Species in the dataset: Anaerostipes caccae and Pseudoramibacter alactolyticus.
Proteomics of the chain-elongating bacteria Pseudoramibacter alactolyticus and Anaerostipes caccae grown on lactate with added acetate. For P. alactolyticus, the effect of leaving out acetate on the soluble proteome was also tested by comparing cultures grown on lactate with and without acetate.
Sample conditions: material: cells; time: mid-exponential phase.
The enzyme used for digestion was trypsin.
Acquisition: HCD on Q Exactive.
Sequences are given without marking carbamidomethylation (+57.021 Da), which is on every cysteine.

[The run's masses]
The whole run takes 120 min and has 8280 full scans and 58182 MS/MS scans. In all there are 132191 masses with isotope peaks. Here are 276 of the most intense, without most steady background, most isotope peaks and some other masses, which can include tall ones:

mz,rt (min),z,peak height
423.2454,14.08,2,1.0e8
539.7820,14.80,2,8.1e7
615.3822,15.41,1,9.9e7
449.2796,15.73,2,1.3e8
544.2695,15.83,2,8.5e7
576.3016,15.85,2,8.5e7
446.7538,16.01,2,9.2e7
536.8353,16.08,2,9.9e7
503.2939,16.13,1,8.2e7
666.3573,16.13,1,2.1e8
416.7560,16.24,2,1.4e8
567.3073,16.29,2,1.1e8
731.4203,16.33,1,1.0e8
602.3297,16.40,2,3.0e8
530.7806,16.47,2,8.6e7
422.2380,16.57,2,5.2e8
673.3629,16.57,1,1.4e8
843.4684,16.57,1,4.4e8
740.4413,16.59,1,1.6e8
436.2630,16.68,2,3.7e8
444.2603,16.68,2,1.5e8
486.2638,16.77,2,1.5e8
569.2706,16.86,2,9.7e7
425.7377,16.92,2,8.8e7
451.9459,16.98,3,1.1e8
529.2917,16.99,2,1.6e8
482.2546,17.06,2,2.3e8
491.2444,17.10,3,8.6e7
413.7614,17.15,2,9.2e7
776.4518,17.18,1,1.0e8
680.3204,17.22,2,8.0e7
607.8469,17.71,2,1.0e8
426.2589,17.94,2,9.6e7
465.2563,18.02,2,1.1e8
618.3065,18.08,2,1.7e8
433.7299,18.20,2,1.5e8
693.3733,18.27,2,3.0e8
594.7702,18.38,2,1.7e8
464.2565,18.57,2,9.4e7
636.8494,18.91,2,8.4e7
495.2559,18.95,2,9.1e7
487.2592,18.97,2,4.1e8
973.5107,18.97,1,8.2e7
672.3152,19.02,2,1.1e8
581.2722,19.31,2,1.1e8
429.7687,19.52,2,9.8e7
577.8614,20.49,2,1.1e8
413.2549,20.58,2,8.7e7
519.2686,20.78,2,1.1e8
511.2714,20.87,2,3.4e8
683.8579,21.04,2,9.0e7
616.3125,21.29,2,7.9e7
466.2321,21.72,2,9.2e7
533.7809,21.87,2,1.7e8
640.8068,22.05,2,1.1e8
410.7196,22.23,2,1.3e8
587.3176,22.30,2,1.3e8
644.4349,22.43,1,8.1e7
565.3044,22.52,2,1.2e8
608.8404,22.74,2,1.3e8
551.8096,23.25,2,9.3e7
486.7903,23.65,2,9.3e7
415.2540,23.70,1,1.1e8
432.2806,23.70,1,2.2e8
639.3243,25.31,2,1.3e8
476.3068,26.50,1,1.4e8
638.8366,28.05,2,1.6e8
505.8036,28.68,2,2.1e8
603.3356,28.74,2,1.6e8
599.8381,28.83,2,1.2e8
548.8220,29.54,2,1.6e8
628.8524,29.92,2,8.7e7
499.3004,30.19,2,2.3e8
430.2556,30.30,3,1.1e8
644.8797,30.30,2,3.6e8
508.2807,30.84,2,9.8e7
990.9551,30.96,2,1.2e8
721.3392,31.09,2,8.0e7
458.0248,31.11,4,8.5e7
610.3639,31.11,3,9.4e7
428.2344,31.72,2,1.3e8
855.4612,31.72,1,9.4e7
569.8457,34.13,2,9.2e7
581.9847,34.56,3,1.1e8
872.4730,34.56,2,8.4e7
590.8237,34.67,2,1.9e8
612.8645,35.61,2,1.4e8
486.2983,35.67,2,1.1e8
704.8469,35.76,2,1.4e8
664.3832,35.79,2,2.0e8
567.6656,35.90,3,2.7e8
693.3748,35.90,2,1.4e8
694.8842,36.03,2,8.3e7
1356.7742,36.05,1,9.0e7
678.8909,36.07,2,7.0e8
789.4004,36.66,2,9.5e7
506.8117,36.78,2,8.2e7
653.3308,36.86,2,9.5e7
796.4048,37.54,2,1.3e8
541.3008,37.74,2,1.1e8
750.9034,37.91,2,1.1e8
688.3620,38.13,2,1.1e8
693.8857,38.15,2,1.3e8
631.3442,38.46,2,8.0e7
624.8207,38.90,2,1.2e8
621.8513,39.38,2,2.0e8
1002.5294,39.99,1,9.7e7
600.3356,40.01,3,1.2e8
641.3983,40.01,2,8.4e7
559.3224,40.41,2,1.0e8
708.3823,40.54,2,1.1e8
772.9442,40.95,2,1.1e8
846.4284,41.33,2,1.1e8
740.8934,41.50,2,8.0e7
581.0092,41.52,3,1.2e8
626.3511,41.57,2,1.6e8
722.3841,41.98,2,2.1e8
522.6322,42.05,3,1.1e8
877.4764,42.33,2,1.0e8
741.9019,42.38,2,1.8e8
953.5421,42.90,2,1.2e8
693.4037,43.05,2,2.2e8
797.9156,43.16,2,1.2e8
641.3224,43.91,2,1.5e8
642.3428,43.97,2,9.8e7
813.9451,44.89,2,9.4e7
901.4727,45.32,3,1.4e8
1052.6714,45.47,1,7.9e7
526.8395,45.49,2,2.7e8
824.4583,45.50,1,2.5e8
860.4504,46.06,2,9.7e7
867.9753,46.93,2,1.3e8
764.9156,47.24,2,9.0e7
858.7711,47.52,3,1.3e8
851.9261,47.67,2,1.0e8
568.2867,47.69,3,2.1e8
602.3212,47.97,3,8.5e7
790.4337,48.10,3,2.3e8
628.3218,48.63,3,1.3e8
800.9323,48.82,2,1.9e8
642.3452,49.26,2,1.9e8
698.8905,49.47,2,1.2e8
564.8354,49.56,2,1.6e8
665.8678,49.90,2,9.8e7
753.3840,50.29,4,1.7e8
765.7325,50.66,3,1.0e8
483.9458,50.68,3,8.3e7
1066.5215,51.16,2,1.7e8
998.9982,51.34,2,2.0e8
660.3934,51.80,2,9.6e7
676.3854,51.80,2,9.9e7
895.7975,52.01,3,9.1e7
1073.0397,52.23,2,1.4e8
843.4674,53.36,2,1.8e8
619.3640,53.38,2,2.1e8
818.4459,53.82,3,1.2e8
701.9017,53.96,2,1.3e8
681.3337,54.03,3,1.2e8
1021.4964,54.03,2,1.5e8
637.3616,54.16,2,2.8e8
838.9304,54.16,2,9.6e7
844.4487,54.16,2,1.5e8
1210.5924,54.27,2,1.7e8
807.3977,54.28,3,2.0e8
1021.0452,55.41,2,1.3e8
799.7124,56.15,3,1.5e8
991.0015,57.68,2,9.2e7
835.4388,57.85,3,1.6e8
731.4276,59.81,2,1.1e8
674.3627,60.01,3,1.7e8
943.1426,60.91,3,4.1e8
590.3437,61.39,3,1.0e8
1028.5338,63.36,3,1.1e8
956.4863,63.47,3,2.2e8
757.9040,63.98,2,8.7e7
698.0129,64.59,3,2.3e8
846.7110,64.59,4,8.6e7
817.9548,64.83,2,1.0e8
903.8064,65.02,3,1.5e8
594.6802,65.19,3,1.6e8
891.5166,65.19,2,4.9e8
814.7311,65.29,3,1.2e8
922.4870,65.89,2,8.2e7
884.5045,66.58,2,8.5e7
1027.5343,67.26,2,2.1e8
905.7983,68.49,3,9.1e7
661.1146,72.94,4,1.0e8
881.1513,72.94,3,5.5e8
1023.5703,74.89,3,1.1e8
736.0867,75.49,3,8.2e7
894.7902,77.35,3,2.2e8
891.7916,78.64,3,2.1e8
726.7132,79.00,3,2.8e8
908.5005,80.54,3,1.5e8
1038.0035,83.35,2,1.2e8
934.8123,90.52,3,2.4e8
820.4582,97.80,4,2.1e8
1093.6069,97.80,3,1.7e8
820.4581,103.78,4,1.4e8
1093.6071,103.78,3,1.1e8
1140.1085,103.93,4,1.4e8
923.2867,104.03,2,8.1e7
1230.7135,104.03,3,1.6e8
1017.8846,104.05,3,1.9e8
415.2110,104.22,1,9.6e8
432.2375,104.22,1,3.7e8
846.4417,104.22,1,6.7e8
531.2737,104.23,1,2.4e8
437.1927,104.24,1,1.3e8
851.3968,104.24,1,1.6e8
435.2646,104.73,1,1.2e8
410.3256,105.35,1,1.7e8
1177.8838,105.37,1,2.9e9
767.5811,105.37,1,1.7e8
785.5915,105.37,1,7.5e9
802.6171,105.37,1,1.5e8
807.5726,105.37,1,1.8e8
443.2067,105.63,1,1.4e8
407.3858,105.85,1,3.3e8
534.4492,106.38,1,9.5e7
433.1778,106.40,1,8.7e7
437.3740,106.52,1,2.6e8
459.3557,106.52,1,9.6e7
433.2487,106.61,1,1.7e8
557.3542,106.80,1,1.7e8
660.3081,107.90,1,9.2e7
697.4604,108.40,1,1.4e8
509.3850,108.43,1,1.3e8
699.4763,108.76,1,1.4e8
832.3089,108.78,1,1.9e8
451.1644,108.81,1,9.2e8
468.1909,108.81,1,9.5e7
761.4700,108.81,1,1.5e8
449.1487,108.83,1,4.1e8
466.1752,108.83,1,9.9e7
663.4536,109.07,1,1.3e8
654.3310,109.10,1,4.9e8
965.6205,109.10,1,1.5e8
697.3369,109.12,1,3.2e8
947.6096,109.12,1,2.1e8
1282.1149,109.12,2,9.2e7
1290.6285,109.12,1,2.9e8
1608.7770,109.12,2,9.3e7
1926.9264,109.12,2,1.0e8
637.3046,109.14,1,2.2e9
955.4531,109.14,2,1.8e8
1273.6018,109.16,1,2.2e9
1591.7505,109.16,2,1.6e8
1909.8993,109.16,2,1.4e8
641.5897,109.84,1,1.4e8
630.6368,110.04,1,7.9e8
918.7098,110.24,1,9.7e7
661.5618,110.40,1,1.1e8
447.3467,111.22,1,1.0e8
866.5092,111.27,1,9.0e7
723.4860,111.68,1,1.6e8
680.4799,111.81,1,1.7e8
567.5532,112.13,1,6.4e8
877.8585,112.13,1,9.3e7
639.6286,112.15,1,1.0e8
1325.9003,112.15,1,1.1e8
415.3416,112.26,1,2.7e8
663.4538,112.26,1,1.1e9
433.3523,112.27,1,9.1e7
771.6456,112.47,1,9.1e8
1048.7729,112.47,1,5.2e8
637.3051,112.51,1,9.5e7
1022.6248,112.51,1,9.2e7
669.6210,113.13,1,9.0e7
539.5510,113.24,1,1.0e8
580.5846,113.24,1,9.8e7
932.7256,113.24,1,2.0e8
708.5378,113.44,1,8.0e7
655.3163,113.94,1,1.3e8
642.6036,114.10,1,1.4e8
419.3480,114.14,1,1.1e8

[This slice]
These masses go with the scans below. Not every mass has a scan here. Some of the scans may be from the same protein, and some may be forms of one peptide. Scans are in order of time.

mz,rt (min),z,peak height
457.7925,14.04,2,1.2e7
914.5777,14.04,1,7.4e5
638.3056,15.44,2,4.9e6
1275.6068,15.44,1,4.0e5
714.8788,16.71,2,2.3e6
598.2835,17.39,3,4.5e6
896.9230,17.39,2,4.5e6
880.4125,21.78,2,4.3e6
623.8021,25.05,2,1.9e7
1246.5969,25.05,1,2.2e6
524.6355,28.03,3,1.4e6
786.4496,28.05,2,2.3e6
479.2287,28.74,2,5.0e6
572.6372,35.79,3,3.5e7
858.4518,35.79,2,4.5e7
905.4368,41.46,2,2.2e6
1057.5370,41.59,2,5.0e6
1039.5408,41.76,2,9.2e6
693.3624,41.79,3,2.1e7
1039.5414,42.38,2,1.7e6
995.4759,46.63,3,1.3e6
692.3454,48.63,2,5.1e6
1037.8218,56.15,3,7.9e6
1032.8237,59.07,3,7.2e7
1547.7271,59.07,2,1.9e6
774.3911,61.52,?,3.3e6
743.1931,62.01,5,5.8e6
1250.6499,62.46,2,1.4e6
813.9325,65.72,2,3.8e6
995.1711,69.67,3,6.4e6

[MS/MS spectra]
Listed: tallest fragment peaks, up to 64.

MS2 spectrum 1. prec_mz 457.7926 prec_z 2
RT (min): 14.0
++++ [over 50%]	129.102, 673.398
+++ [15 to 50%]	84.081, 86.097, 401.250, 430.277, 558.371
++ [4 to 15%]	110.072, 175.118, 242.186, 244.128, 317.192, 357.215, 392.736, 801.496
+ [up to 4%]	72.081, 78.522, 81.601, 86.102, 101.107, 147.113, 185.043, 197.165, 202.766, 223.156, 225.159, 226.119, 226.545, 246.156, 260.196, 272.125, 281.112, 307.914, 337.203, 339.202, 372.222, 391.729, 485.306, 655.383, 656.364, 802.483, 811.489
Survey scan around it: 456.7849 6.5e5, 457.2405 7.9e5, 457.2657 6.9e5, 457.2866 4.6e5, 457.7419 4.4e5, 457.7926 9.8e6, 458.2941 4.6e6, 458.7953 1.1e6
Best candidate: IKDKLAAR [near certain, 99%]
Protein: Electron transfer flavoprotein small subunit (etfB, E6MI06)
Assigned peaks: y(1) at 175.118 | y(2) at 246.156 | y(3) at 317.192 | y(4) at 430.277 | y(5) at 558.371 | y(6) at 673.398 | y(6)++ at 337.203 | y(7) at 801.496 | y(7)++ at 401.250 | b(2) at 242.186 | b(3) at 357.215 | b(4) at 485.306 | y(6)-H2O at 655.383 | y(7)-NH3++ at 392.736 | b(2)-NH3 at 225.159 | b(3)-H2O at 339.202 | internal KD at 244.128 | internal KDK at 372.222 | immonium K-NH3 at 84.081 | immonium L/I at 86.097 | immonium K at 101.107

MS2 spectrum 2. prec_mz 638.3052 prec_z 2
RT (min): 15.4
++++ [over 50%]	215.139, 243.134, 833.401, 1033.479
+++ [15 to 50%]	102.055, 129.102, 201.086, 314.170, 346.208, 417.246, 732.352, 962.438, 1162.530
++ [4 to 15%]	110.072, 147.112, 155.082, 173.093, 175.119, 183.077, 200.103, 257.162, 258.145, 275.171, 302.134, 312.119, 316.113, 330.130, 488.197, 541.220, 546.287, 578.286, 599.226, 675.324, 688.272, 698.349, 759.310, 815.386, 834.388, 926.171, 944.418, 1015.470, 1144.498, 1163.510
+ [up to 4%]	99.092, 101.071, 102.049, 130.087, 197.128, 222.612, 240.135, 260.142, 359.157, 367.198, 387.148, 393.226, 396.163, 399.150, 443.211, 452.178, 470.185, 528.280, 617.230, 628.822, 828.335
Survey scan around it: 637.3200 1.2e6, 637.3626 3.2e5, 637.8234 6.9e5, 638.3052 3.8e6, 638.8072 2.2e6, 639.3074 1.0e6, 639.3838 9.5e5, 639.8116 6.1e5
Best candidate: IEAETGEEAAQK [near certain, 99%]
Protein: Electron transfer flavoprotein small subunit (etfB, E6MI06)
Assigned peaks: y(1) at 147.112 | y(2) at 275.171 | y(3) at 346.208 | y(4) at 417.246 | y(5) at 546.287 | y(6) at 675.324 | y(7) at 732.352 | y(8) at 833.401 | y(9) at 962.438 | y(10) at 1033.479 | y(11) at 1162.530 | b(2) at 243.134 | b(3) at 314.170 | b(4) at 443.211 | y(1)-H2O at 129.102 | y(1)-NH3 at 130.087 | y(2)-H2O at 257.162 | y(2)-NH3 at 258.145 | y(5)-H2O at 528.280 | y(8)-H2O at 815.386 | y(10)-H2O at 1015.470 | a(2) at 215.139 | internal EA-CO at 173.093 | internal EA-H2O at 183.077 | internal AQ at 200.103 | internal EA at 201.086 | internal AET at 302.134 | internal EAE-H2O at 312.119 | internal GEE at 316.113 | internal EAE at 330.130 | internal AETG at 359.157 | internal GEEA at 387.148 | immonium Q at 101.071 | immonium E at 102.055

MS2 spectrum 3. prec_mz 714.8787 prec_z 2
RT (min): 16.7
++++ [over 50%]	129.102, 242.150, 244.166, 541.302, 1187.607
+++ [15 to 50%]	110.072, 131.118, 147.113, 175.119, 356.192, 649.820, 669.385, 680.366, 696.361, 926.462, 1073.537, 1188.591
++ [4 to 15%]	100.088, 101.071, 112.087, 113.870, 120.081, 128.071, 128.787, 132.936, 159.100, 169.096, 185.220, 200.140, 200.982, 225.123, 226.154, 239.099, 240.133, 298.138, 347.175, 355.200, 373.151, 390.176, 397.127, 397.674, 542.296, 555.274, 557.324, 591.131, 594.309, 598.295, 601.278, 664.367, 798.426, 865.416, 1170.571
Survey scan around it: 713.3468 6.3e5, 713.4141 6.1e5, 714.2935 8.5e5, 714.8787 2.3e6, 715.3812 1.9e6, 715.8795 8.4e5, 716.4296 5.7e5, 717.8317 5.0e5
Best candidate: IQNFQEKPAEPK [near certain, 99%]
Protein: Glucose-1-phosphate adenylyltransferase (glgC, E6MEA4)
Assigned peaks: y(1) at 147.113 | y(2) at 244.166 | y(5) at 541.302 | y(7) at 798.426 | y(10) at 1187.607 | y(10)++ at 594.309 | b(2) at 242.150 | b(3) at 356.192 | y(1)-H2O at 129.102 | y(2)-H2O at 226.154 | y(3)-H2O at 355.200 | y(10)-NH3 at 1170.571 | y(11)-NH3++ at 649.820 | b(2)-NH3 at 225.123 | internal PA at 169.096 | internal PAE at 298.138 | internal QNF at 390.176 | immonium Q at 101.071 | immonium F at 120.081

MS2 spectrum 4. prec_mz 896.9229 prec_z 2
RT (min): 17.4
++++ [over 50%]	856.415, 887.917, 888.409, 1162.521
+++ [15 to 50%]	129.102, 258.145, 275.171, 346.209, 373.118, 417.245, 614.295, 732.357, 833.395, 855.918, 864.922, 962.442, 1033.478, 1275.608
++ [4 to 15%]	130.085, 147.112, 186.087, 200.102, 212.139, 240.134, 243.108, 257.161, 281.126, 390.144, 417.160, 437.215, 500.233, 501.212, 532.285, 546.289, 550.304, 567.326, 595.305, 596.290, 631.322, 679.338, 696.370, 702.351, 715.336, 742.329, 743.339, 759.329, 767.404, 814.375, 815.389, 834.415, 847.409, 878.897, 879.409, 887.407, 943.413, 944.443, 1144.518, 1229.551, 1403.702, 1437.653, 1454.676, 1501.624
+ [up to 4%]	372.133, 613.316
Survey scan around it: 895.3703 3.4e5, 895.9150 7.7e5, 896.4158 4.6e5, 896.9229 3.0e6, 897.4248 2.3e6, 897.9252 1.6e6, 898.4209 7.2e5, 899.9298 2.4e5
Relative to scan 2, the neutral mass is about 517.24 Da heavier. Shared peaks include that scan's y(3), y(4), y(5), y(7), y(8), y(9), y(10) and y(11).
Best candidate: QGGM[+15.9949]KIEAETGEEAAQK [near certain, 99%]
Protein: Electron transfer flavoprotein small subunit (etfB, E6MI06)
Assigned peaks: y(1) at 147.112 | y(2) at 275.171 | y(3) at 346.209 | y(4) at 417.245 | y(5) at 546.289 | y(7) at 732.357 | y(8) at 833.395 | y(9) at 962.442 | y(10) at 1033.478 | y(11) at 1162.521 | y(12) at 1275.608 | y(13) at 1403.702 | y(13)++ at 702.351 | b(2) at 186.087 | b(3) at 243.108 | b(4) at 390.144 | b(6) at 631.322 | y(1)-H2O at 129.102 | y(1)-NH3 at 130.085 | y(2)-H2O at 257.161 | y(2)-NH3 at 258.145 | y(8)-H2O at 815.389 | y(11)-H2O at 1144.518 | b(4)-H2O at 372.133 | b(4)-NH3 at 373.118 | b(5)-H2O at 500.233 | b(5)-NH3 at 501.212 | b(6)-CH4SO at 567.326 | b(6)-H2O at 613.316 | b(6)-NH3 at 614.295 | b(7)-CH4SO at 696.370 | b(7)-NH3 at 743.339 | b(8)-CH4SO at 767.404 | b(8)-NH3 at 814.375 | b(9)-NH3 at 943.413 | b(12)-H2O at 1229.551 | b(15)-CH4SO at 1454.676 | precursor-CH4SO++ at 864.922 | precursor-H2O++ at 887.917 | precursor-NH3++ at 888.409 | internal AQ at 200.102 | internal ETGE at 417.160

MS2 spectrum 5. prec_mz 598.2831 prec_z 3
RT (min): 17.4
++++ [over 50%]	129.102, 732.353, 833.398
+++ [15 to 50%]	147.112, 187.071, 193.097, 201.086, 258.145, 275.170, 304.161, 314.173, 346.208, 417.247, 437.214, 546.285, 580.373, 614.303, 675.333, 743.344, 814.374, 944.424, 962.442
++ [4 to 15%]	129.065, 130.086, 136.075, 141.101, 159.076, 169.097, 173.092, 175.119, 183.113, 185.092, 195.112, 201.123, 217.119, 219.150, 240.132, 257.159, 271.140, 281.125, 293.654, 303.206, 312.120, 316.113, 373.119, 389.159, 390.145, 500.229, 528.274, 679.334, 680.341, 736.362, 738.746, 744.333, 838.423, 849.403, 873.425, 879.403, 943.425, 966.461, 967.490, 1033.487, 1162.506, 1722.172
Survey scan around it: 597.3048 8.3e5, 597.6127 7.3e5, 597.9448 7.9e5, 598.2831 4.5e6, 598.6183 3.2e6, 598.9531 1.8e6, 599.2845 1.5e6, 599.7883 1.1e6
Same neutral mass as scan 4, in a different charge state and at about the same time. Shared peaks include scan 4's y(3), y(4), y(5), y(7), y(8), y(9), y(10) and y(11).
Best candidate: QGGM[+15.9949]KIEAETGEEAAQK [near certain, 99%]
Protein: Electron transfer flavoprotein small subunit (etfB, E6MI06)
Assigned peaks: y(1) at 147.112 | y(2) at 275.170 | y(3) at 346.208 | y(4) at 417.247 | y(5) at 546.285 | y(6) at 675.333 | y(7) at 732.353 | y(8) at 833.398 | y(9) at 962.442 | y(10) at 1033.487 | y(11) at 1162.506 | b(4) at 390.145 | y(1)-H2O at 129.102 | y(1)-NH3 at 130.086 | y(2)-H2O at 257.159 | y(2)-NH3 at 258.145 | y(5)-H2O at 528.274 | y(9)-H2O at 944.424 | b(4)-NH3 at 373.119 | b(5)-H2O at 500.229 | b(6)-NH3 at 614.303 | b(7)-NH3 at 743.344 | b(8)-NH3 at 814.374 | b(9)-NH3 at 943.425 | internal TG at 159.076 | internal EA-CO at 173.092 | internal GE at 187.071 | internal EA at 201.086 | internal AAQ at 271.140 | internal IEA at 314.173 | internal GEE at 316.113

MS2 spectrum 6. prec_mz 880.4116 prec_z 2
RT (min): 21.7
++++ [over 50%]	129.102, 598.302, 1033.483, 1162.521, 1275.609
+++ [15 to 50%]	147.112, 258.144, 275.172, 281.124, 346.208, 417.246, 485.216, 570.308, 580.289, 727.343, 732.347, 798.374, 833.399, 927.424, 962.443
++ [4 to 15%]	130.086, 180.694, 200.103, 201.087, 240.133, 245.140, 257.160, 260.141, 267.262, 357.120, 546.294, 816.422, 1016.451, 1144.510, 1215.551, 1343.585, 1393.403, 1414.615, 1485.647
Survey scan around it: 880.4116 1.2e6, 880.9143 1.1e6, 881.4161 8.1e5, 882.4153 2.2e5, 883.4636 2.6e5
Compared with scan 5, the neutral mass is about 33.02 Da lighter. Recurring here: scan 5's y(3), y(4), y(5), y(7), y(8), y(9), y(10) and y(11). Shifted by that mass: scan 5's b(4) to 357.120.
Best candidate: [-17.0265]-QGGMKIEAETGEEAAQK [near certain, 99%]
Protein: Electron transfer flavoprotein small subunit (etfB, E6MI06)
Assigned peaks: y(1) at 147.112 | y(2) at 275.172 | y(3) at 346.208 | y(4) at 417.246 | y(5) at 546.294 | y(7) at 732.347 | y(8) at 833.399 | y(9) at 962.443 | y(10) at 1033.483 | y(11) at 1162.521 | y(12) at 1275.609 | b(4) at 357.120 | b(5) at 485.216 | b(6) at 598.302 | b(7) at 727.343 | b(8) at 798.374 | b(9) at 927.424 | b(13) at 1343.585 | b(14) at 1414.615 | b(15) at 1485.647 | y(1)-H2O at 129.102 | y(1)-NH3 at 130.086 | y(2)-H2O at 257.160 | y(2)-NH3 at 258.144 | y(10)-NH3 at 1016.451 | y(11)-H2O at 1144.510 | b(6)-H2O at 580.289 | a(6) at 570.308 | internal AQ at 200.103 | internal EA at 201.087 | internal MK at 260.141

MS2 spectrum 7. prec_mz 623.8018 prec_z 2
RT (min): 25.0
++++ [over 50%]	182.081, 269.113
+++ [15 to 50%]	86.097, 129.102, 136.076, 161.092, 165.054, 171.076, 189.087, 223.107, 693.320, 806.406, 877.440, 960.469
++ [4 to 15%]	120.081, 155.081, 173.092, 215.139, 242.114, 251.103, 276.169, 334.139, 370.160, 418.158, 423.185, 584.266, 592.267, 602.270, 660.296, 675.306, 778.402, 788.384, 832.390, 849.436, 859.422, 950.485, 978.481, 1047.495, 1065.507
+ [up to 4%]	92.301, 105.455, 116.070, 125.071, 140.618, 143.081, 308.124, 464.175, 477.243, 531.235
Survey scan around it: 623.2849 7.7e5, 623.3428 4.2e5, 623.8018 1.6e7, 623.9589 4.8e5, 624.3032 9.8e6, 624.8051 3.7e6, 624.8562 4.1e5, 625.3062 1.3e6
Best candidate: KFGGSDTLATSY [near certain, 99%]
Protein: Electron transfer flavoprotein small subunit (etfB, E6MI06)
Assigned peaks: y(1) at 182.081 | y(2) at 269.113 | y(3) at 370.160 | b(2) at 276.169 | b(5) at 477.243 | b(6) at 592.267 | b(7) at 693.320 | b(8) at 806.406 | b(9) at 877.440 | b(10) at 978.481 | b(11) at 1065.507 | y(2)-H2O at 251.103 | y(4)-H2O at 423.185 | b(7)-H2O at 675.306 | b(8)-H2O at 788.384 | b(9)-H2O at 859.422 | b(10)-H2O at 960.469 | b(11)-H2O at 1047.495 | internal AT-H2O at 155.081 | internal TS-CO at 161.092 | internal TS-H2O at 171.076 | internal AT at 173.092 | internal TS at 189.087 | internal TL at 215.139 | immonium L/I at 86.097 | immonium F at 120.081 | immonium Y at 136.076

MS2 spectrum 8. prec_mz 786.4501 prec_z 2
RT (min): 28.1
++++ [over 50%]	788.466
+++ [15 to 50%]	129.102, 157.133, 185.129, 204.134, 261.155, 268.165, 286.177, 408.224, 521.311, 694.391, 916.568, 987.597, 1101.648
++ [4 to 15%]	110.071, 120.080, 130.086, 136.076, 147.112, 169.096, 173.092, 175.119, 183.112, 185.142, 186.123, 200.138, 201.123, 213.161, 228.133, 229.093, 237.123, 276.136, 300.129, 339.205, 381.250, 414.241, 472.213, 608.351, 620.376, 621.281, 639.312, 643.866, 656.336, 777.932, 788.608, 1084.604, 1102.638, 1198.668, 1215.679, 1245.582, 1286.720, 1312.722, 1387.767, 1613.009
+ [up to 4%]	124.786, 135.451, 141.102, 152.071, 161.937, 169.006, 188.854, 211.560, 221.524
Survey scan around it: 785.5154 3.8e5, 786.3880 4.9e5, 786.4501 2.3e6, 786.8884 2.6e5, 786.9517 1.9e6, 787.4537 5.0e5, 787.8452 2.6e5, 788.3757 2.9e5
Best candidate: ALTANNAKPAVLFGGK [near certain, 99%]
Protein: Glucose-1-phosphate adenylyltransferase (glgC, E6MEA4)
Assigned peaks: y(1) at 147.112 | y(2) at 204.134 | y(3) at 261.155 | y(4) at 408.224 | y(5) at 521.311 | y(6) at 620.376 | y(8) at 788.466 | y(9) at 916.568 | y(10) at 987.597 | y(11) at 1101.648 | y(12) at 1215.679 | y(12)++ at 608.351 | y(13) at 1286.720 | y(13)++ at 643.866 | y(14) at 1387.767 | y(14)++ at 694.391 | b(2) at 185.129 | b(3) at 286.177 | b(7) at 656.336 | y(1)-H2O at 129.102 | y(1)-NH3 at 130.086 | y(2)-H2O at 186.123 | y(11)-NH3 at 1084.604 | y(12)-NH3 at 1198.668 | b(3)-H2O at 268.165 | b(4)-H2O at 339.205 | b(7)-NH3 at 639.312 | a(2) at 157.133 | precursor-NH3++ at 777.932 | internal PA-CO at 141.102 | internal PA at 169.096 | internal TA at 173.092 | internal AK at 200.138 | internal VL at 213.161 | internal NN at 229.093 | internal ANN at 300.129 | internal PAVL at 381.250 | immonium F at 120.080

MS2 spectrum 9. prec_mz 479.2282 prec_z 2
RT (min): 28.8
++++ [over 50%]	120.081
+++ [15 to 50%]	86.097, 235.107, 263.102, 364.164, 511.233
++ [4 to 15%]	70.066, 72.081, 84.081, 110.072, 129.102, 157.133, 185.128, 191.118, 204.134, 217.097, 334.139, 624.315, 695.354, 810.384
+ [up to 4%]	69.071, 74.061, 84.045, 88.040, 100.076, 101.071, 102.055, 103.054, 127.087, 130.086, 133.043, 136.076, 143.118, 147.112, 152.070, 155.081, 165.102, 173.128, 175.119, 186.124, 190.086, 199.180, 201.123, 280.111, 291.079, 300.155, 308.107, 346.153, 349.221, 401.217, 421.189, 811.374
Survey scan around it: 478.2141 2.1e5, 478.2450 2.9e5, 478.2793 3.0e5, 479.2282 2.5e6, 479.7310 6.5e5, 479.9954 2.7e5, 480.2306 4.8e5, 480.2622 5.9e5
Best candidate: FDAIFCGK [near certain, 99%]
Protein: Electron transfer flavoprotein small subunit (etfB, E6MI06)
Assigned peaks: y(1) at 147.112 | y(2) at 204.134 | y(3) at 364.164 | y(4) at 511.233 | y(5) at 624.315 | y(6) at 695.354 | y(7) at 810.384 | b(2) at 263.102 | b(3) at 334.139 | y(1)-H2O at 129.102 | y(1)-NH3 at 130.086 | y(2)-H2O at 186.124 | y(3)-H2O at 346.153 | a(2) at 235.107 | internal AI-CO at 157.133 | internal AI at 185.128 | internal FC-CO at 280.111 | internal DAI at 300.155 | internal FC at 308.107 | internal IFC at 421.189 | immonium K-NH3 at 84.081 | immonium L/I at 86.097 | immonium D at 88.040 | immonium F at 120.081 | immonium C(cam) at 133.043

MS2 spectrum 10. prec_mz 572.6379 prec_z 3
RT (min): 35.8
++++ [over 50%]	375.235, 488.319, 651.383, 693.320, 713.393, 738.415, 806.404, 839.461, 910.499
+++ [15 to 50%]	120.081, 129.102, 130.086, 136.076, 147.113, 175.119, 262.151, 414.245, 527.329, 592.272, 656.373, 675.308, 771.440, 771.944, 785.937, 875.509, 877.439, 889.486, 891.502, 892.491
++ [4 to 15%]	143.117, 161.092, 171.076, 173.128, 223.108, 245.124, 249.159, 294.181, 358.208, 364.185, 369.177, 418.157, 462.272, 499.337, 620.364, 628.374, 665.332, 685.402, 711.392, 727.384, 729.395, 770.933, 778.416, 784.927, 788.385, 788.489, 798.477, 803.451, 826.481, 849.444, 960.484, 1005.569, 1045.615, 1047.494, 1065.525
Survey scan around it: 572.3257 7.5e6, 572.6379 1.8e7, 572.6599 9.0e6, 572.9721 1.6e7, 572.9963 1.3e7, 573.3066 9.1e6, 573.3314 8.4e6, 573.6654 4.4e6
Against scan 7, the neutral mass is about 469.30 Da heavier. The peaks in common include that scan's b(6), b(7), b(8), b(9) and b(11). Shifted by that mass: scan 7's y(1) to 651.383 (y(5) here), y(2) to 738.415 (y(6) here), y(3) to 839.461 (y(7) here).
Best candidate: KFGGSDTLATSYILSR [near certain, 99%]
Protein: Electron transfer flavoprotein small subunit (etfB, E6MI06)
Assigned peaks: y(1) at 175.119 | y(2) at 262.151 | y(3) at 375.235 | y(4) at 488.319 | y(5) at 651.383 | y(6) at 738.415 | y(7) at 839.461 | y(8) at 910.499 | b(6) at 592.272 | b(7) at 693.320 | b(8) at 806.404 | b(9) at 877.439 | b(11) at 1065.525 | y(2)-NH3 at 245.124 | y(3)-NH3 at 358.208 | y(8)-H2O at 892.491 | y(9)-H2O at 1005.569 | b(7)-H2O at 675.308 | b(10)-H2O at 960.484 | a(9) at 849.444 | internal SYI at 364.185 | immonium F at 120.081 | immonium Y at 136.076

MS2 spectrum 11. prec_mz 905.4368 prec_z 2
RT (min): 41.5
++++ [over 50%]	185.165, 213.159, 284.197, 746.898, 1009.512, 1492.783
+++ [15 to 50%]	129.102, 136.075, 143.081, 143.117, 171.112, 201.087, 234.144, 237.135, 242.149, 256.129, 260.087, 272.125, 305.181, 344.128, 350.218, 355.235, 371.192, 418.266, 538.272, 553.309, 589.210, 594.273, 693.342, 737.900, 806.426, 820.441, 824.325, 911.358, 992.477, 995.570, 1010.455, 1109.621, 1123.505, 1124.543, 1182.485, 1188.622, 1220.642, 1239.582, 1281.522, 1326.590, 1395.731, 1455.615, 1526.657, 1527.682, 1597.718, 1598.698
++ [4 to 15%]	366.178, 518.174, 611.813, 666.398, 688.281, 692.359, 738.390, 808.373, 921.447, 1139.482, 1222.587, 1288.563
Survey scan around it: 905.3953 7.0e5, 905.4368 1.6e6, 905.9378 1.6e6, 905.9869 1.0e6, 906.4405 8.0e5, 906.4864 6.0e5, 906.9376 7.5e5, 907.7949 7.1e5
Best candidate: IVAAESDDPMDIHVINA [near certain, 99%]
Protein: Glucose-1-phosphate adenylyltransferase (glgC, E6MEA4)
Assigned peaks: y(5) at 553.309 | y(6) at 666.398 | y(9) at 1009.512 | y(10) at 1124.543 | y(11) at 1239.582 | y(12) at 1326.590 | y(15) at 1597.718 | b(2) at 213.159 | b(3) at 284.197 | b(4) at 355.235 | y(9)-NH3 at 992.477 | a(2) at 185.165 | internal VAA at 242.149 | internal AAE at 272.125 | internal DPM at 344.128 | internal IHV at 350.218 | internal DIH at 366.178 | internal VAAE at 371.192 | internal PMDIH at 594.273 | internal PMDIHV at 693.342

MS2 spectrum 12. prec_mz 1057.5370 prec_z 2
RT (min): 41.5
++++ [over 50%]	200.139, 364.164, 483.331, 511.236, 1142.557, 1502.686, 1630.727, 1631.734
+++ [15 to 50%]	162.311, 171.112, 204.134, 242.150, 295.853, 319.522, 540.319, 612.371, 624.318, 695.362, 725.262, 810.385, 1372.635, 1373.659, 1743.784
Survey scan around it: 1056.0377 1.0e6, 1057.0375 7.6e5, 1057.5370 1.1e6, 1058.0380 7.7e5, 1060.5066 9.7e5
Best candidate: GIAKIEETEGKFDAIFCGK with an M+1 precursor [near certain, 99%]
Protein: Electron transfer flavoprotein small subunit (etfB, E6MI06)
Assigned peaks: y(2) at 204.134 | y(3) at 364.164 | y(4) at 511.236 | y(5) at 624.318 | y(6) at 695.362 | y(7) at 810.385 | y(10) at 1142.557 | y(12) at 1372.635 | y(14) at 1630.727 | b(2) at 171.112 | b(3) at 242.150 | b(5) at 483.331 | b(6) at 612.371 | internal AK at 200.139 | y(14) 13C at 1631.734

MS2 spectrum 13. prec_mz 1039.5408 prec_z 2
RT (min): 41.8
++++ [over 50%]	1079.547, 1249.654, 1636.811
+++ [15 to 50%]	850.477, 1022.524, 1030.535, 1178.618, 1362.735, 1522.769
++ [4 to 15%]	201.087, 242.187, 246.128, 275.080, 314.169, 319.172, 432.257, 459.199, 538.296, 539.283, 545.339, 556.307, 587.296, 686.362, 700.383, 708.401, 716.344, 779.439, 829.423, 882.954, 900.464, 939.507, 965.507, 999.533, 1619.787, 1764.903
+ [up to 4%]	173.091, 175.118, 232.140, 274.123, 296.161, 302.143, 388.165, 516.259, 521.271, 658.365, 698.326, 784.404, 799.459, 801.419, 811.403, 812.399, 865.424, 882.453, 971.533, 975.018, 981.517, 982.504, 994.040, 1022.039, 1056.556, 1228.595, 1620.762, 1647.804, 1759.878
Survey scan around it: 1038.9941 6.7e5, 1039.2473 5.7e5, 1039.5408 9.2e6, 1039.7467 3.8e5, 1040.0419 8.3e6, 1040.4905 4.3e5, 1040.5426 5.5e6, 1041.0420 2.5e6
Best candidate: EALKNCLAVGGDAAYLISGR [near certain, 99%]
Protein: Electron transfer flavoprotein small subunit (etfB, E6MI06)
Assigned peaks: y(1) at 175.118 | y(2) at 232.140 | y(3) at 319.172 | y(4) at 432.257 | y(5) at 545.339 | y(6) at 708.401 | y(7) at 779.439 | y(8) at 850.477 | y(9) at 965.507 | y(10) at 1022.524 | y(11) at 1079.547 | y(12) at 1178.618 | y(13) at 1249.654 | y(14) at 1362.735 | y(15) at 1522.769 | y(16) at 1636.811 | y(17) at 1764.903 | y(17)++ at 882.954 | y(18)++ at 939.507 | y(19)++ at 975.018 | b(2) at 201.087 | b(3) at 314.169 | b(5) at 556.307 | b(6) at 716.344 | b(7) at 829.423 | b(8) at 900.464 | b(9) at 999.533 | b(10) at 1056.556 | b(12) at 1228.595 | y(3)-NH3 at 302.143 | y(16)-NH3 at 1619.787 | b(3)-H2O at 296.161 | b(5)-H2O at 538.296 | b(5)-NH3 at 539.283 | b(6)-H2O at 698.326 | b(7)-H2O at 811.403 | b(7)-NH3 at 812.399 | b(8)-H2O at 882.453 | b(9)-H2O at 981.517 | b(9)-NH3 at 982.504 | a(2) at 173.091 | a(9) at 971.533 | precursor-H2O++ at 1030.535 | internal LK at 242.187 | internal CL-CO at 246.128 | internal CL at 274.123 | internal NC at 275.080 | internal NCL at 388.165 | internal NCLA at 459.199 | internal LKNC at 516.259

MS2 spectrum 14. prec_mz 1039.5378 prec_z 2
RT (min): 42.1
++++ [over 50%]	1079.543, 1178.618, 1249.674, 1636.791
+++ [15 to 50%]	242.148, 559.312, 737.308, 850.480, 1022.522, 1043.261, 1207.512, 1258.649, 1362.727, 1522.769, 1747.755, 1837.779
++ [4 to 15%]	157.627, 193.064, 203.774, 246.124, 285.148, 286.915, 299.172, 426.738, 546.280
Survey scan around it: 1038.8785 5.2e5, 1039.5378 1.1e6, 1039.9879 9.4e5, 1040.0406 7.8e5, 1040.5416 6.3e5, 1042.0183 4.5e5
Same precursor as scan 13 and at about the same time. Recurring here: that scan's y(8), y(10), y(11), y(12), y(13), y(14), y(15) and y(16).
Best candidate: EALKNCLAVGGDAAYLISGR [very likely, 90%]
Protein: Electron transfer flavoprotein small subunit (etfB, E6MI06)
Assigned peaks: y(8) at 850.480 | y(10) at 1022.522 | y(11) at 1079.543 | y(12) at 1178.618 | y(13) at 1249.674 | y(14) at 1362.727 | y(15) at 1522.769 | y(16) at 1636.791

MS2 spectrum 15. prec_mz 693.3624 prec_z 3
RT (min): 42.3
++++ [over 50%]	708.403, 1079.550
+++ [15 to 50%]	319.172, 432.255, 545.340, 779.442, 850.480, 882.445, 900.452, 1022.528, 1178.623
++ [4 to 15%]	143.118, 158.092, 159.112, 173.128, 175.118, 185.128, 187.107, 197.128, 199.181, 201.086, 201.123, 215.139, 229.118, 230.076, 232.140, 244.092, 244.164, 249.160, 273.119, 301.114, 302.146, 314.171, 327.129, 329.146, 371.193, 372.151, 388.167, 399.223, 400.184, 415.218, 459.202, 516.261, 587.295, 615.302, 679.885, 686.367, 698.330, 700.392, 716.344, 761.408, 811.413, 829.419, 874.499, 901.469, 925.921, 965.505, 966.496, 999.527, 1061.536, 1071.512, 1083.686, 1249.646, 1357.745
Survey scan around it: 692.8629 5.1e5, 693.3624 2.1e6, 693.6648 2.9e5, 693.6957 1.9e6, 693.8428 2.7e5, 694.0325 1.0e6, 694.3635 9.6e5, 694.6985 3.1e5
Same neutral mass as scan 13, at another charge. Recurring here: that scan's y(6), y(7), y(8), y(9), y(10), y(11), y(12) and y(13).
Best candidate: EALKNCLAVGGDAAYLISGR [near certain, 99%]
Protein: Electron transfer flavoprotein small subunit (etfB, E6MI06)
Assigned peaks: y(1) at 175.118 | y(2) at 232.140 | y(3) at 319.172 | y(4) at 432.255 | y(5) at 545.340 | y(6) at 708.403 | y(7) at 779.442 | y(8) at 850.480 | y(9) at 965.505 | y(10) at 1022.528 | y(11) at 1079.550 | y(12) at 1178.623 | y(13) at 1249.646 | b(2) at 201.086 | b(3) at 314.171 | b(6) at 716.344 | b(7) at 829.419 | b(7)++ at 415.218 | b(8) at 900.452 | b(9) at 999.527 | y(1)-NH3 at 158.092 | y(3)-NH3 at 302.146 | y(11)-H2O at 1061.536 | y(19)-NH3++ at 966.496 | b(6)-H2O at 698.330 | b(7)-H2O at 811.413 | b(8)-H2O at 882.445 | internal IS-CO at 173.128 | internal AL at 185.128 | internal IS at 201.123 | internal GGD at 230.076 | internal GDA at 244.092 | internal GGDA at 301.114 | internal VGGD at 329.146 | internal NCL at 388.167 | internal NCLA at 459.202 | internal LKNC at 516.261

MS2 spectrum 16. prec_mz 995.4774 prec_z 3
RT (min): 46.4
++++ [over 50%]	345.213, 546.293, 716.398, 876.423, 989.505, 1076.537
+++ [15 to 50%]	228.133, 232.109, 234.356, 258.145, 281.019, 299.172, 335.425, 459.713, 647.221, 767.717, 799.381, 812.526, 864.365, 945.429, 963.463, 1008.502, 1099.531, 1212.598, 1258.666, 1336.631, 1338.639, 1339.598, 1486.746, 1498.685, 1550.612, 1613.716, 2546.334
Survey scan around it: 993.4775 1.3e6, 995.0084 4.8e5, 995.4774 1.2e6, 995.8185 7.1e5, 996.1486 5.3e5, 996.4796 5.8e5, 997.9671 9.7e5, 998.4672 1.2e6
Best candidate: KKEITVLSEDDLDCDFSLCGLGGSPTK [very likely, 90%]
Protein: Electron transfer flavoprotein small subunit (etfB, E6MI06)
Assigned peaks: y(3) at 345.213 | y(6) at 546.293 | y(8) at 716.398 | y(9) at 876.423 | y(10) at 989.505 | y(11) at 1076.537 | y(13) at 1338.639 | y(14) at 1498.685 | y(15) at 1613.716 | b(7) at 812.526 | b(11) at 1258.666 | b(13) at 1486.746 | internal GLG at 228.133 | internal KE at 258.145

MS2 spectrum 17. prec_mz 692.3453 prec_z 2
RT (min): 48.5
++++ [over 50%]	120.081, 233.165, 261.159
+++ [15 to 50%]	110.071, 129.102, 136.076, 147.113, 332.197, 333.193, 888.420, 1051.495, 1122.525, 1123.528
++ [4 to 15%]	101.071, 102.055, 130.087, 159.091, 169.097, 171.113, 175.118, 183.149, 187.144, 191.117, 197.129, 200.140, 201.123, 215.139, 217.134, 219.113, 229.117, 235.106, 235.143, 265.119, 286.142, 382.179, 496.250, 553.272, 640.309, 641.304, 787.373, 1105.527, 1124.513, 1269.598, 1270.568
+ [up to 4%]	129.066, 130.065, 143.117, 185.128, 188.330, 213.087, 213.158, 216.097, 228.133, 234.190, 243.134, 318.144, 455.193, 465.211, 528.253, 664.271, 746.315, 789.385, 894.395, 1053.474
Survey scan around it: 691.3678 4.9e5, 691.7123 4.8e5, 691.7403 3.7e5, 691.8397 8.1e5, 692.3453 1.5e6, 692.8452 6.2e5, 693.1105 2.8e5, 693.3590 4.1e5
Best candidate: IFAYTFSGYWK with an M+1 precursor [near certain, 99%]
Protein: Glucose-1-phosphate adenylyltransferase (glgC, E6MEA4)
Assigned peaks: y(1) at 147.113 | y(2) at 333.193 | y(3) at 496.250 | y(4) at 553.272 | y(5) at 640.309 | y(6) at 787.373 | y(7) at 888.420 | y(8) at 1051.495 | y(9) at 1122.525 | y(10) at 1269.598 | b(2) at 261.159 | b(3) at 332.197 | y(1)-H2O at 129.102 | y(1)-NH3 at 130.087 | a(2) at 233.165 | internal FA-CO at 191.117 | internal FA at 219.113 | internal AY at 235.106 | internal YT at 265.119 | internal FSGY at 455.193 | immonium F at 120.081 | immonium Y at 136.076 | immonium W at 159.091 | y(9) 13C at 1123.528

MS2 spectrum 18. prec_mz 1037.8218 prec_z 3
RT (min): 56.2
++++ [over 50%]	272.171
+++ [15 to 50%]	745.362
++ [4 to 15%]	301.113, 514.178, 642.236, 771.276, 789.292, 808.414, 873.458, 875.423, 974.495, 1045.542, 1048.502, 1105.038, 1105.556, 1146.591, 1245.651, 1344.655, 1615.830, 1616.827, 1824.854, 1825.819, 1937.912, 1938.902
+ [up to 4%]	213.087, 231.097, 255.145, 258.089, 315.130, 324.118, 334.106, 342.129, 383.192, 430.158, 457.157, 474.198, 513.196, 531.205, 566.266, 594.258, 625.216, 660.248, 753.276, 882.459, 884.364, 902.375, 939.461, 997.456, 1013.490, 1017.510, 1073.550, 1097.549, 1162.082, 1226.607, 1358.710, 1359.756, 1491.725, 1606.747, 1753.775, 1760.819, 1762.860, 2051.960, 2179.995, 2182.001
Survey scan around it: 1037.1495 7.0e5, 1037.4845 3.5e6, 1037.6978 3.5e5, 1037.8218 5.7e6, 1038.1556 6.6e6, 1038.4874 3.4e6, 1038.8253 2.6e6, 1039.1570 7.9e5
Best candidate: ETEDGQEILAM[+15.9949]DFPCLVTATKPNFDPR with an M+1 precursor [near certain, 99%]
Protein: Electron transfer flavoprotein small subunit (etfB, E6MI06)
Assigned peaks: y(2) at 272.171 | y(6) at 745.362 | y(7) at 873.458 | y(8) at 974.495 | y(9) at 1045.542 | y(10) at 1146.591 | y(11) at 1245.651 | y(14) at 1615.830 | y(14)++ at 808.414 | y(16)++ at 939.461 | y(18)++ at 1048.502 | y(19)++ at 1105.038 | b(2) at 231.097 | b(6) at 660.248 | b(7) at 789.292 | b(8) at 902.375 | y(2)-NH3 at 255.145 | b(2)-H2O at 213.087 | b(3)-H2O at 342.129 | b(4)-H2O at 457.157 | b(5)-H2O at 514.178 | b(6)-H2O at 642.236 | b(7)-H2O at 771.276 | b(8)-H2O at 884.364 | b(9)-H2O at 997.456 | internal PC at 258.089 | internal DGQ at 301.113 | internal GQE at 315.130 | internal AM[+15.9949]D at 334.106 | internal EDGQ at 430.158 | internal PNFD at 474.198 | y(14) 13C at 1616.827

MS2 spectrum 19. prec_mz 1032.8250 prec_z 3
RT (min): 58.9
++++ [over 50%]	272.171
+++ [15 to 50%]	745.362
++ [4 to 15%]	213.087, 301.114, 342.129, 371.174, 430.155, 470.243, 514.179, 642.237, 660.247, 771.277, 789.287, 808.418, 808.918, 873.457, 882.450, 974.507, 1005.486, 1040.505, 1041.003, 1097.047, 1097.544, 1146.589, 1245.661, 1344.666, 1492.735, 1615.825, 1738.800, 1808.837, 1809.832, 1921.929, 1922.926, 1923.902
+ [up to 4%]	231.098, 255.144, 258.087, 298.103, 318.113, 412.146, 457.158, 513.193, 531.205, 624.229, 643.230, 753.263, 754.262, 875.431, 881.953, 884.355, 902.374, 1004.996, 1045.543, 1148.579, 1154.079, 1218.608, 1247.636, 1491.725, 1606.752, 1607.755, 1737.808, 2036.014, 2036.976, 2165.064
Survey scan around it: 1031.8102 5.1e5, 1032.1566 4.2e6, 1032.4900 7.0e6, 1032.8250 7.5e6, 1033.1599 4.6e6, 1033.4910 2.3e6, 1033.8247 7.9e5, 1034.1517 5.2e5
Best candidate: ETEDGQEILAMDFPCLVTATKPNFDPR with an M+2 precursor [near certain, 99%]
Protein: Electron transfer flavoprotein small subunit (etfB, E6MI06)
Assigned peaks: y(2) at 272.171 | y(6) at 745.362 | y(7) at 873.457 | y(8) at 974.507 | y(9) at 1045.543 | y(10) at 1146.589 | y(11) at 1245.661 | y(14) at 1615.825 | y(14)++ at 808.418 | y(15)++ at 881.953 | y(18)++ at 1040.505 | y(19)++ at 1097.047 | b(2) at 231.098 | b(6) at 660.247 | b(7) at 789.287 | b(8) at 902.374 | y(2)-NH3 at 255.144 | b(2)-H2O at 213.087 | b(3)-H2O at 342.129 | b(4)-H2O at 457.158 | b(5)-H2O at 514.179 | b(6)-H2O at 642.237 | b(7)-H2O at 771.277 | internal DGQ at 301.114 | internal AMD at 318.113 | internal PCL at 371.174 | internal EDGQ at 430.155 | internal PCLV at 470.243 | y(14)++ 13C at 808.918 | y(15)++ 13C at 882.450 | y(18)++ 13C at 1041.003 | y(19)++ 13C at 1097.544

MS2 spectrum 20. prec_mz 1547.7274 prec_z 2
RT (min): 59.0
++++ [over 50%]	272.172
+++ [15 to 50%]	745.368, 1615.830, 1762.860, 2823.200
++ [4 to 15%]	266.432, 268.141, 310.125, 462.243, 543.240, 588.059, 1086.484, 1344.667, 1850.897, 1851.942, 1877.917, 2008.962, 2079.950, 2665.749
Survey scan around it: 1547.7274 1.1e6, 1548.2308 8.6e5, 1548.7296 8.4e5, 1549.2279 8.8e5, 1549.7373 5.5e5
Best candidate: ETEDGQEILAMDFPCLVTATKPNFDPR [toss-up, 60%]
Protein: Electron transfer flavoprotein small subunit (etfB, E6MI06), if the peptide is right
Assigned peaks: y(2) at 272.172 | y(6) at 745.368 | y(14) at 1615.830 | y(16) at 1877.917 | y(17) at 2008.962 | b(10) at 1086.484

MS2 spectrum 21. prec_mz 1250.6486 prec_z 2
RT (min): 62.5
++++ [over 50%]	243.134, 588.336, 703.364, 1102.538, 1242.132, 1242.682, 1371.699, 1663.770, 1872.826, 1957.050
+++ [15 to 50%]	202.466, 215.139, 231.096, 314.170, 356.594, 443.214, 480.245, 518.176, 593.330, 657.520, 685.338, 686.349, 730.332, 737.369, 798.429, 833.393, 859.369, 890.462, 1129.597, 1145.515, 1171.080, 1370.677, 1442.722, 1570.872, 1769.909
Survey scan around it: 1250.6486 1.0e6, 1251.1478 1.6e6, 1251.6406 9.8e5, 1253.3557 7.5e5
Best candidate: IEAETGEEAAQKLAELLDKDNVL with an M+1 precursor [very likely, 90%]
Protein: Electron transfer flavoprotein small subunit (etfB, E6MI06)
Assigned peaks: y(5) at 588.336 | y(6) at 703.364 | y(10) at 1129.597 | y(11) at 1242.682 | b(2) at 243.134 | b(3) at 314.170 | b(4) at 443.214 | b(7) at 730.332 | b(8) at 859.369 | b(13) at 1370.677 | y(7)-H2O at 798.429 | b(17)-NH3++ at 890.462 | a(2) at 215.139 | internal ET at 231.096

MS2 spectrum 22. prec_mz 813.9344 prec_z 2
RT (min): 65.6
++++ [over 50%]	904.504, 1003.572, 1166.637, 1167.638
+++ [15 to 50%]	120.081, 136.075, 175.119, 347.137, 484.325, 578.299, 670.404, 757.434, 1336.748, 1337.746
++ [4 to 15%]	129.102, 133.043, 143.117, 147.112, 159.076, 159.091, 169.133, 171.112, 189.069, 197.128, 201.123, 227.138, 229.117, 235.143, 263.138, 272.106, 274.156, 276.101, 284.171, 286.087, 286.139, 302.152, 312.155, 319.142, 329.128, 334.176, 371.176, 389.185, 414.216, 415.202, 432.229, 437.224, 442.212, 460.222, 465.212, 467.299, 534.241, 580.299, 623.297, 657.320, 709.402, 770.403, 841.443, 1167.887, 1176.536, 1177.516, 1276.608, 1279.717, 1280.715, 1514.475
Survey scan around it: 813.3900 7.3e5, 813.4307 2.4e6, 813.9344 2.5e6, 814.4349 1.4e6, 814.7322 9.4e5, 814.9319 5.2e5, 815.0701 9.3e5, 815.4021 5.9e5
Best candidate: ASMGIYVFSWPVLR with an M+1 precursor [near certain, 99%]
Protein: Glucose-1-phosphate adenylyltransferase (glgC, E6MEA4)
Assigned peaks: y(1) at 175.119 | y(4) at 484.325 | y(5) at 670.404 | y(6) at 757.434 | y(7) at 904.504 | y(8) at 1003.572 | y(9) at 1166.637 | y(10) at 1279.717 | y(11) at 1336.748 | b(2) at 159.076 | b(4) at 347.137 | b(5) at 460.222 | y(4)-NH3 at 467.299 | b(3)-H2O at 272.106 | b(4)-H2O at 329.128 | b(5)-H2O at 442.212 | a(4) at 319.142 | a(5) at 432.229 | internal GI-CO at 143.117 | internal PV-CO at 169.133 | internal GI at 171.112 | internal MG at 189.069 | internal PV at 197.128 | internal YV-CO at 235.143 | internal YV at 263.138 | internal SMG at 276.101 | internal MGI at 302.152 | internal GIY at 334.176 | internal SMGI at 389.185 | immonium F at 120.081 | immonium Y at 136.075 | immonium W at 159.091 | y(9) 13C at 1167.638 | y(10) 13C at 1280.715 | y(11) 13C at 1337.746

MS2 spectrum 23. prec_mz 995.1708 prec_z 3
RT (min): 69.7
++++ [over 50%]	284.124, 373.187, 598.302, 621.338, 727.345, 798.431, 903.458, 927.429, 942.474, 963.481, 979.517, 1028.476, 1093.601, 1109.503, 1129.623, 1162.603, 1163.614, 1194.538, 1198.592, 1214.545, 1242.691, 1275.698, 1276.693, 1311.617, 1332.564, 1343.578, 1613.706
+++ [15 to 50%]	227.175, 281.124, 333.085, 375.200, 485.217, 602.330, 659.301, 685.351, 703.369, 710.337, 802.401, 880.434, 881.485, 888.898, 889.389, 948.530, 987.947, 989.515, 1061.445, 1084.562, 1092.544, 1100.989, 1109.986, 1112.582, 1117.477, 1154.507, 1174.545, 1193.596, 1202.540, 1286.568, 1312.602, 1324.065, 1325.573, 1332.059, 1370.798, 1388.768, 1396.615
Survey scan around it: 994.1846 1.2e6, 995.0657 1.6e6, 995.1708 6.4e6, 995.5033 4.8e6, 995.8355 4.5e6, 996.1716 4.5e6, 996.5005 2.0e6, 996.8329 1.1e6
Relative to scan 6, this peptide measures about 1223.68 Da heavier. Recurring here: that scan's b(5), b(6), b(7), b(9) and b(13). Moved by the same mass: scan 6's y(1) to 1370.798 (y(12) here).
Best candidate: [-17.0265]-QGGMKIEAETGEEAAQKLAELLDKDNVL [very likely, 90%]
Protein: Electron transfer flavoprotein small subunit (etfB, E6MI06)
Assigned peaks: y(6) at 703.369 | y(10) at 1129.623 | y(11) at 1242.691 | y(12) at 1370.798 | y(22)++ at 1193.596 | b(5) at 485.217 | b(6) at 598.302 | b(7) at 727.345 | b(9) at 927.429 | b(10) at 1028.476 | b(12) at 1214.545 | b(13) at 1343.578 | b(16) at 1613.706 | b(19)++ at 963.481 | b(23)++ at 1198.592 | y(6)-H2O at 685.351 | y(7)-H2O at 798.431 | y(10)-NH3 at 1112.582 | y(20)-H2O++ at 1084.562 | b(13)-H2O at 1325.573 | b(14)-H2O at 1396.615 | b(25)-NH3++ at 1311.617

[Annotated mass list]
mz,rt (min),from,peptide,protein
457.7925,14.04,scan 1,IKDKLAAR,etfB
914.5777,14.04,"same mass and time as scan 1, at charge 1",IKDKLAAR,etfB
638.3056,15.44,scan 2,IEAETGEEAAQK,etfB
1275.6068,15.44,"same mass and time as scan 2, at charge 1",IEAETGEEAAQK,etfB
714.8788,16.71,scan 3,IQNFQEKPAEPK,glgC
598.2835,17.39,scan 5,QGGM[+15.9949]KIEAETGEEAAQK,etfB
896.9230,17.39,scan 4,QGGM[+15.9949]KIEAETGEEAAQK,etfB
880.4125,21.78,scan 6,[-17.0265]-QGGMKIEAETGEEAAQK,etfB
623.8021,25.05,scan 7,KFGGSDTLATSY,etfB
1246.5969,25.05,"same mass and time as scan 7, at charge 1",KFGGSDTLATSY,etfB
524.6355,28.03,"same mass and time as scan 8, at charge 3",ALTANNAKPAVLFGGK,glgC
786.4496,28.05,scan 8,ALTANNAKPAVLFGGK,glgC
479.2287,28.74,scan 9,FDAIFCGK,etfB
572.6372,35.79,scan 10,KFGGSDTLATSYILSR,etfB
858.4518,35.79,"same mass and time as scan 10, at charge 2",KFGGSDTLATSYILSR,etfB
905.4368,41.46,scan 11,IVAAESDDPMDIHVINA,glgC
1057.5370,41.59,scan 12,GIAKIEETEGKFDAIFCGK with an M+1 precursor,etfB
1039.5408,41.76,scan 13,EALKNCLAVGGDAAYLISGR,etfB
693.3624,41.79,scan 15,EALKNCLAVGGDAAYLISGR,etfB
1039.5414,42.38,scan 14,EALKNCLAVGGDAAYLISGR,etfB
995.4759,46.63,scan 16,KKEITVLSEDDLDCDFSLCGLGGSPTK,etfB
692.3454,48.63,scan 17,IFAYTFSGYWK with an M+1 precursor,glgC
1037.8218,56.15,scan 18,ETEDGQEILAM[+15.9949]DFPCLVTATKPNFDPR with an M+1 precursor,etfB
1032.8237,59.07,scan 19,ETEDGQEILAMDFPCLVTATKPNFDPR with an M+2 precursor,etfB
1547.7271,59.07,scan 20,ETEDGQEILAMDFPCLVTATKPNFDPR (uncertain),"etfB, if the peptide is right"
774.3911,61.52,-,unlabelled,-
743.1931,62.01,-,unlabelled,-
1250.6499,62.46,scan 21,IEAETGEEAAQKLAELLDKDNVL with an M+1 precursor,etfB
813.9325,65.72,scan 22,ASMGIYVFSWPVLR with an M+1 precursor,glgC
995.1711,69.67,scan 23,[-17.0265]-QGGMKIEAETGEEAAQKLAELLDKDNVL,etfB

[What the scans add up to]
- Scans 1, 2, 4, 5, 6, 7, 9, 10, 12, 13, 14, 15, 16, 18, 19, 21 and 23: 12 peptides of Electron transfer flavoprotein small subunit (etfB, E6MI06). These scans cover residues 69-123, 164-190, 194-228 and 239-266 of its 266 residues. Scan 20 may belong here too.
- Scans 3, 8, 11, 17 and 22: 5 peptides of Glucose-1-phosphate adenylyltransferase (glgC, E6MEA4). These scans cover residues 20-35, 174-185, 189-202, 233-243 and 358-374 of its 374 residues.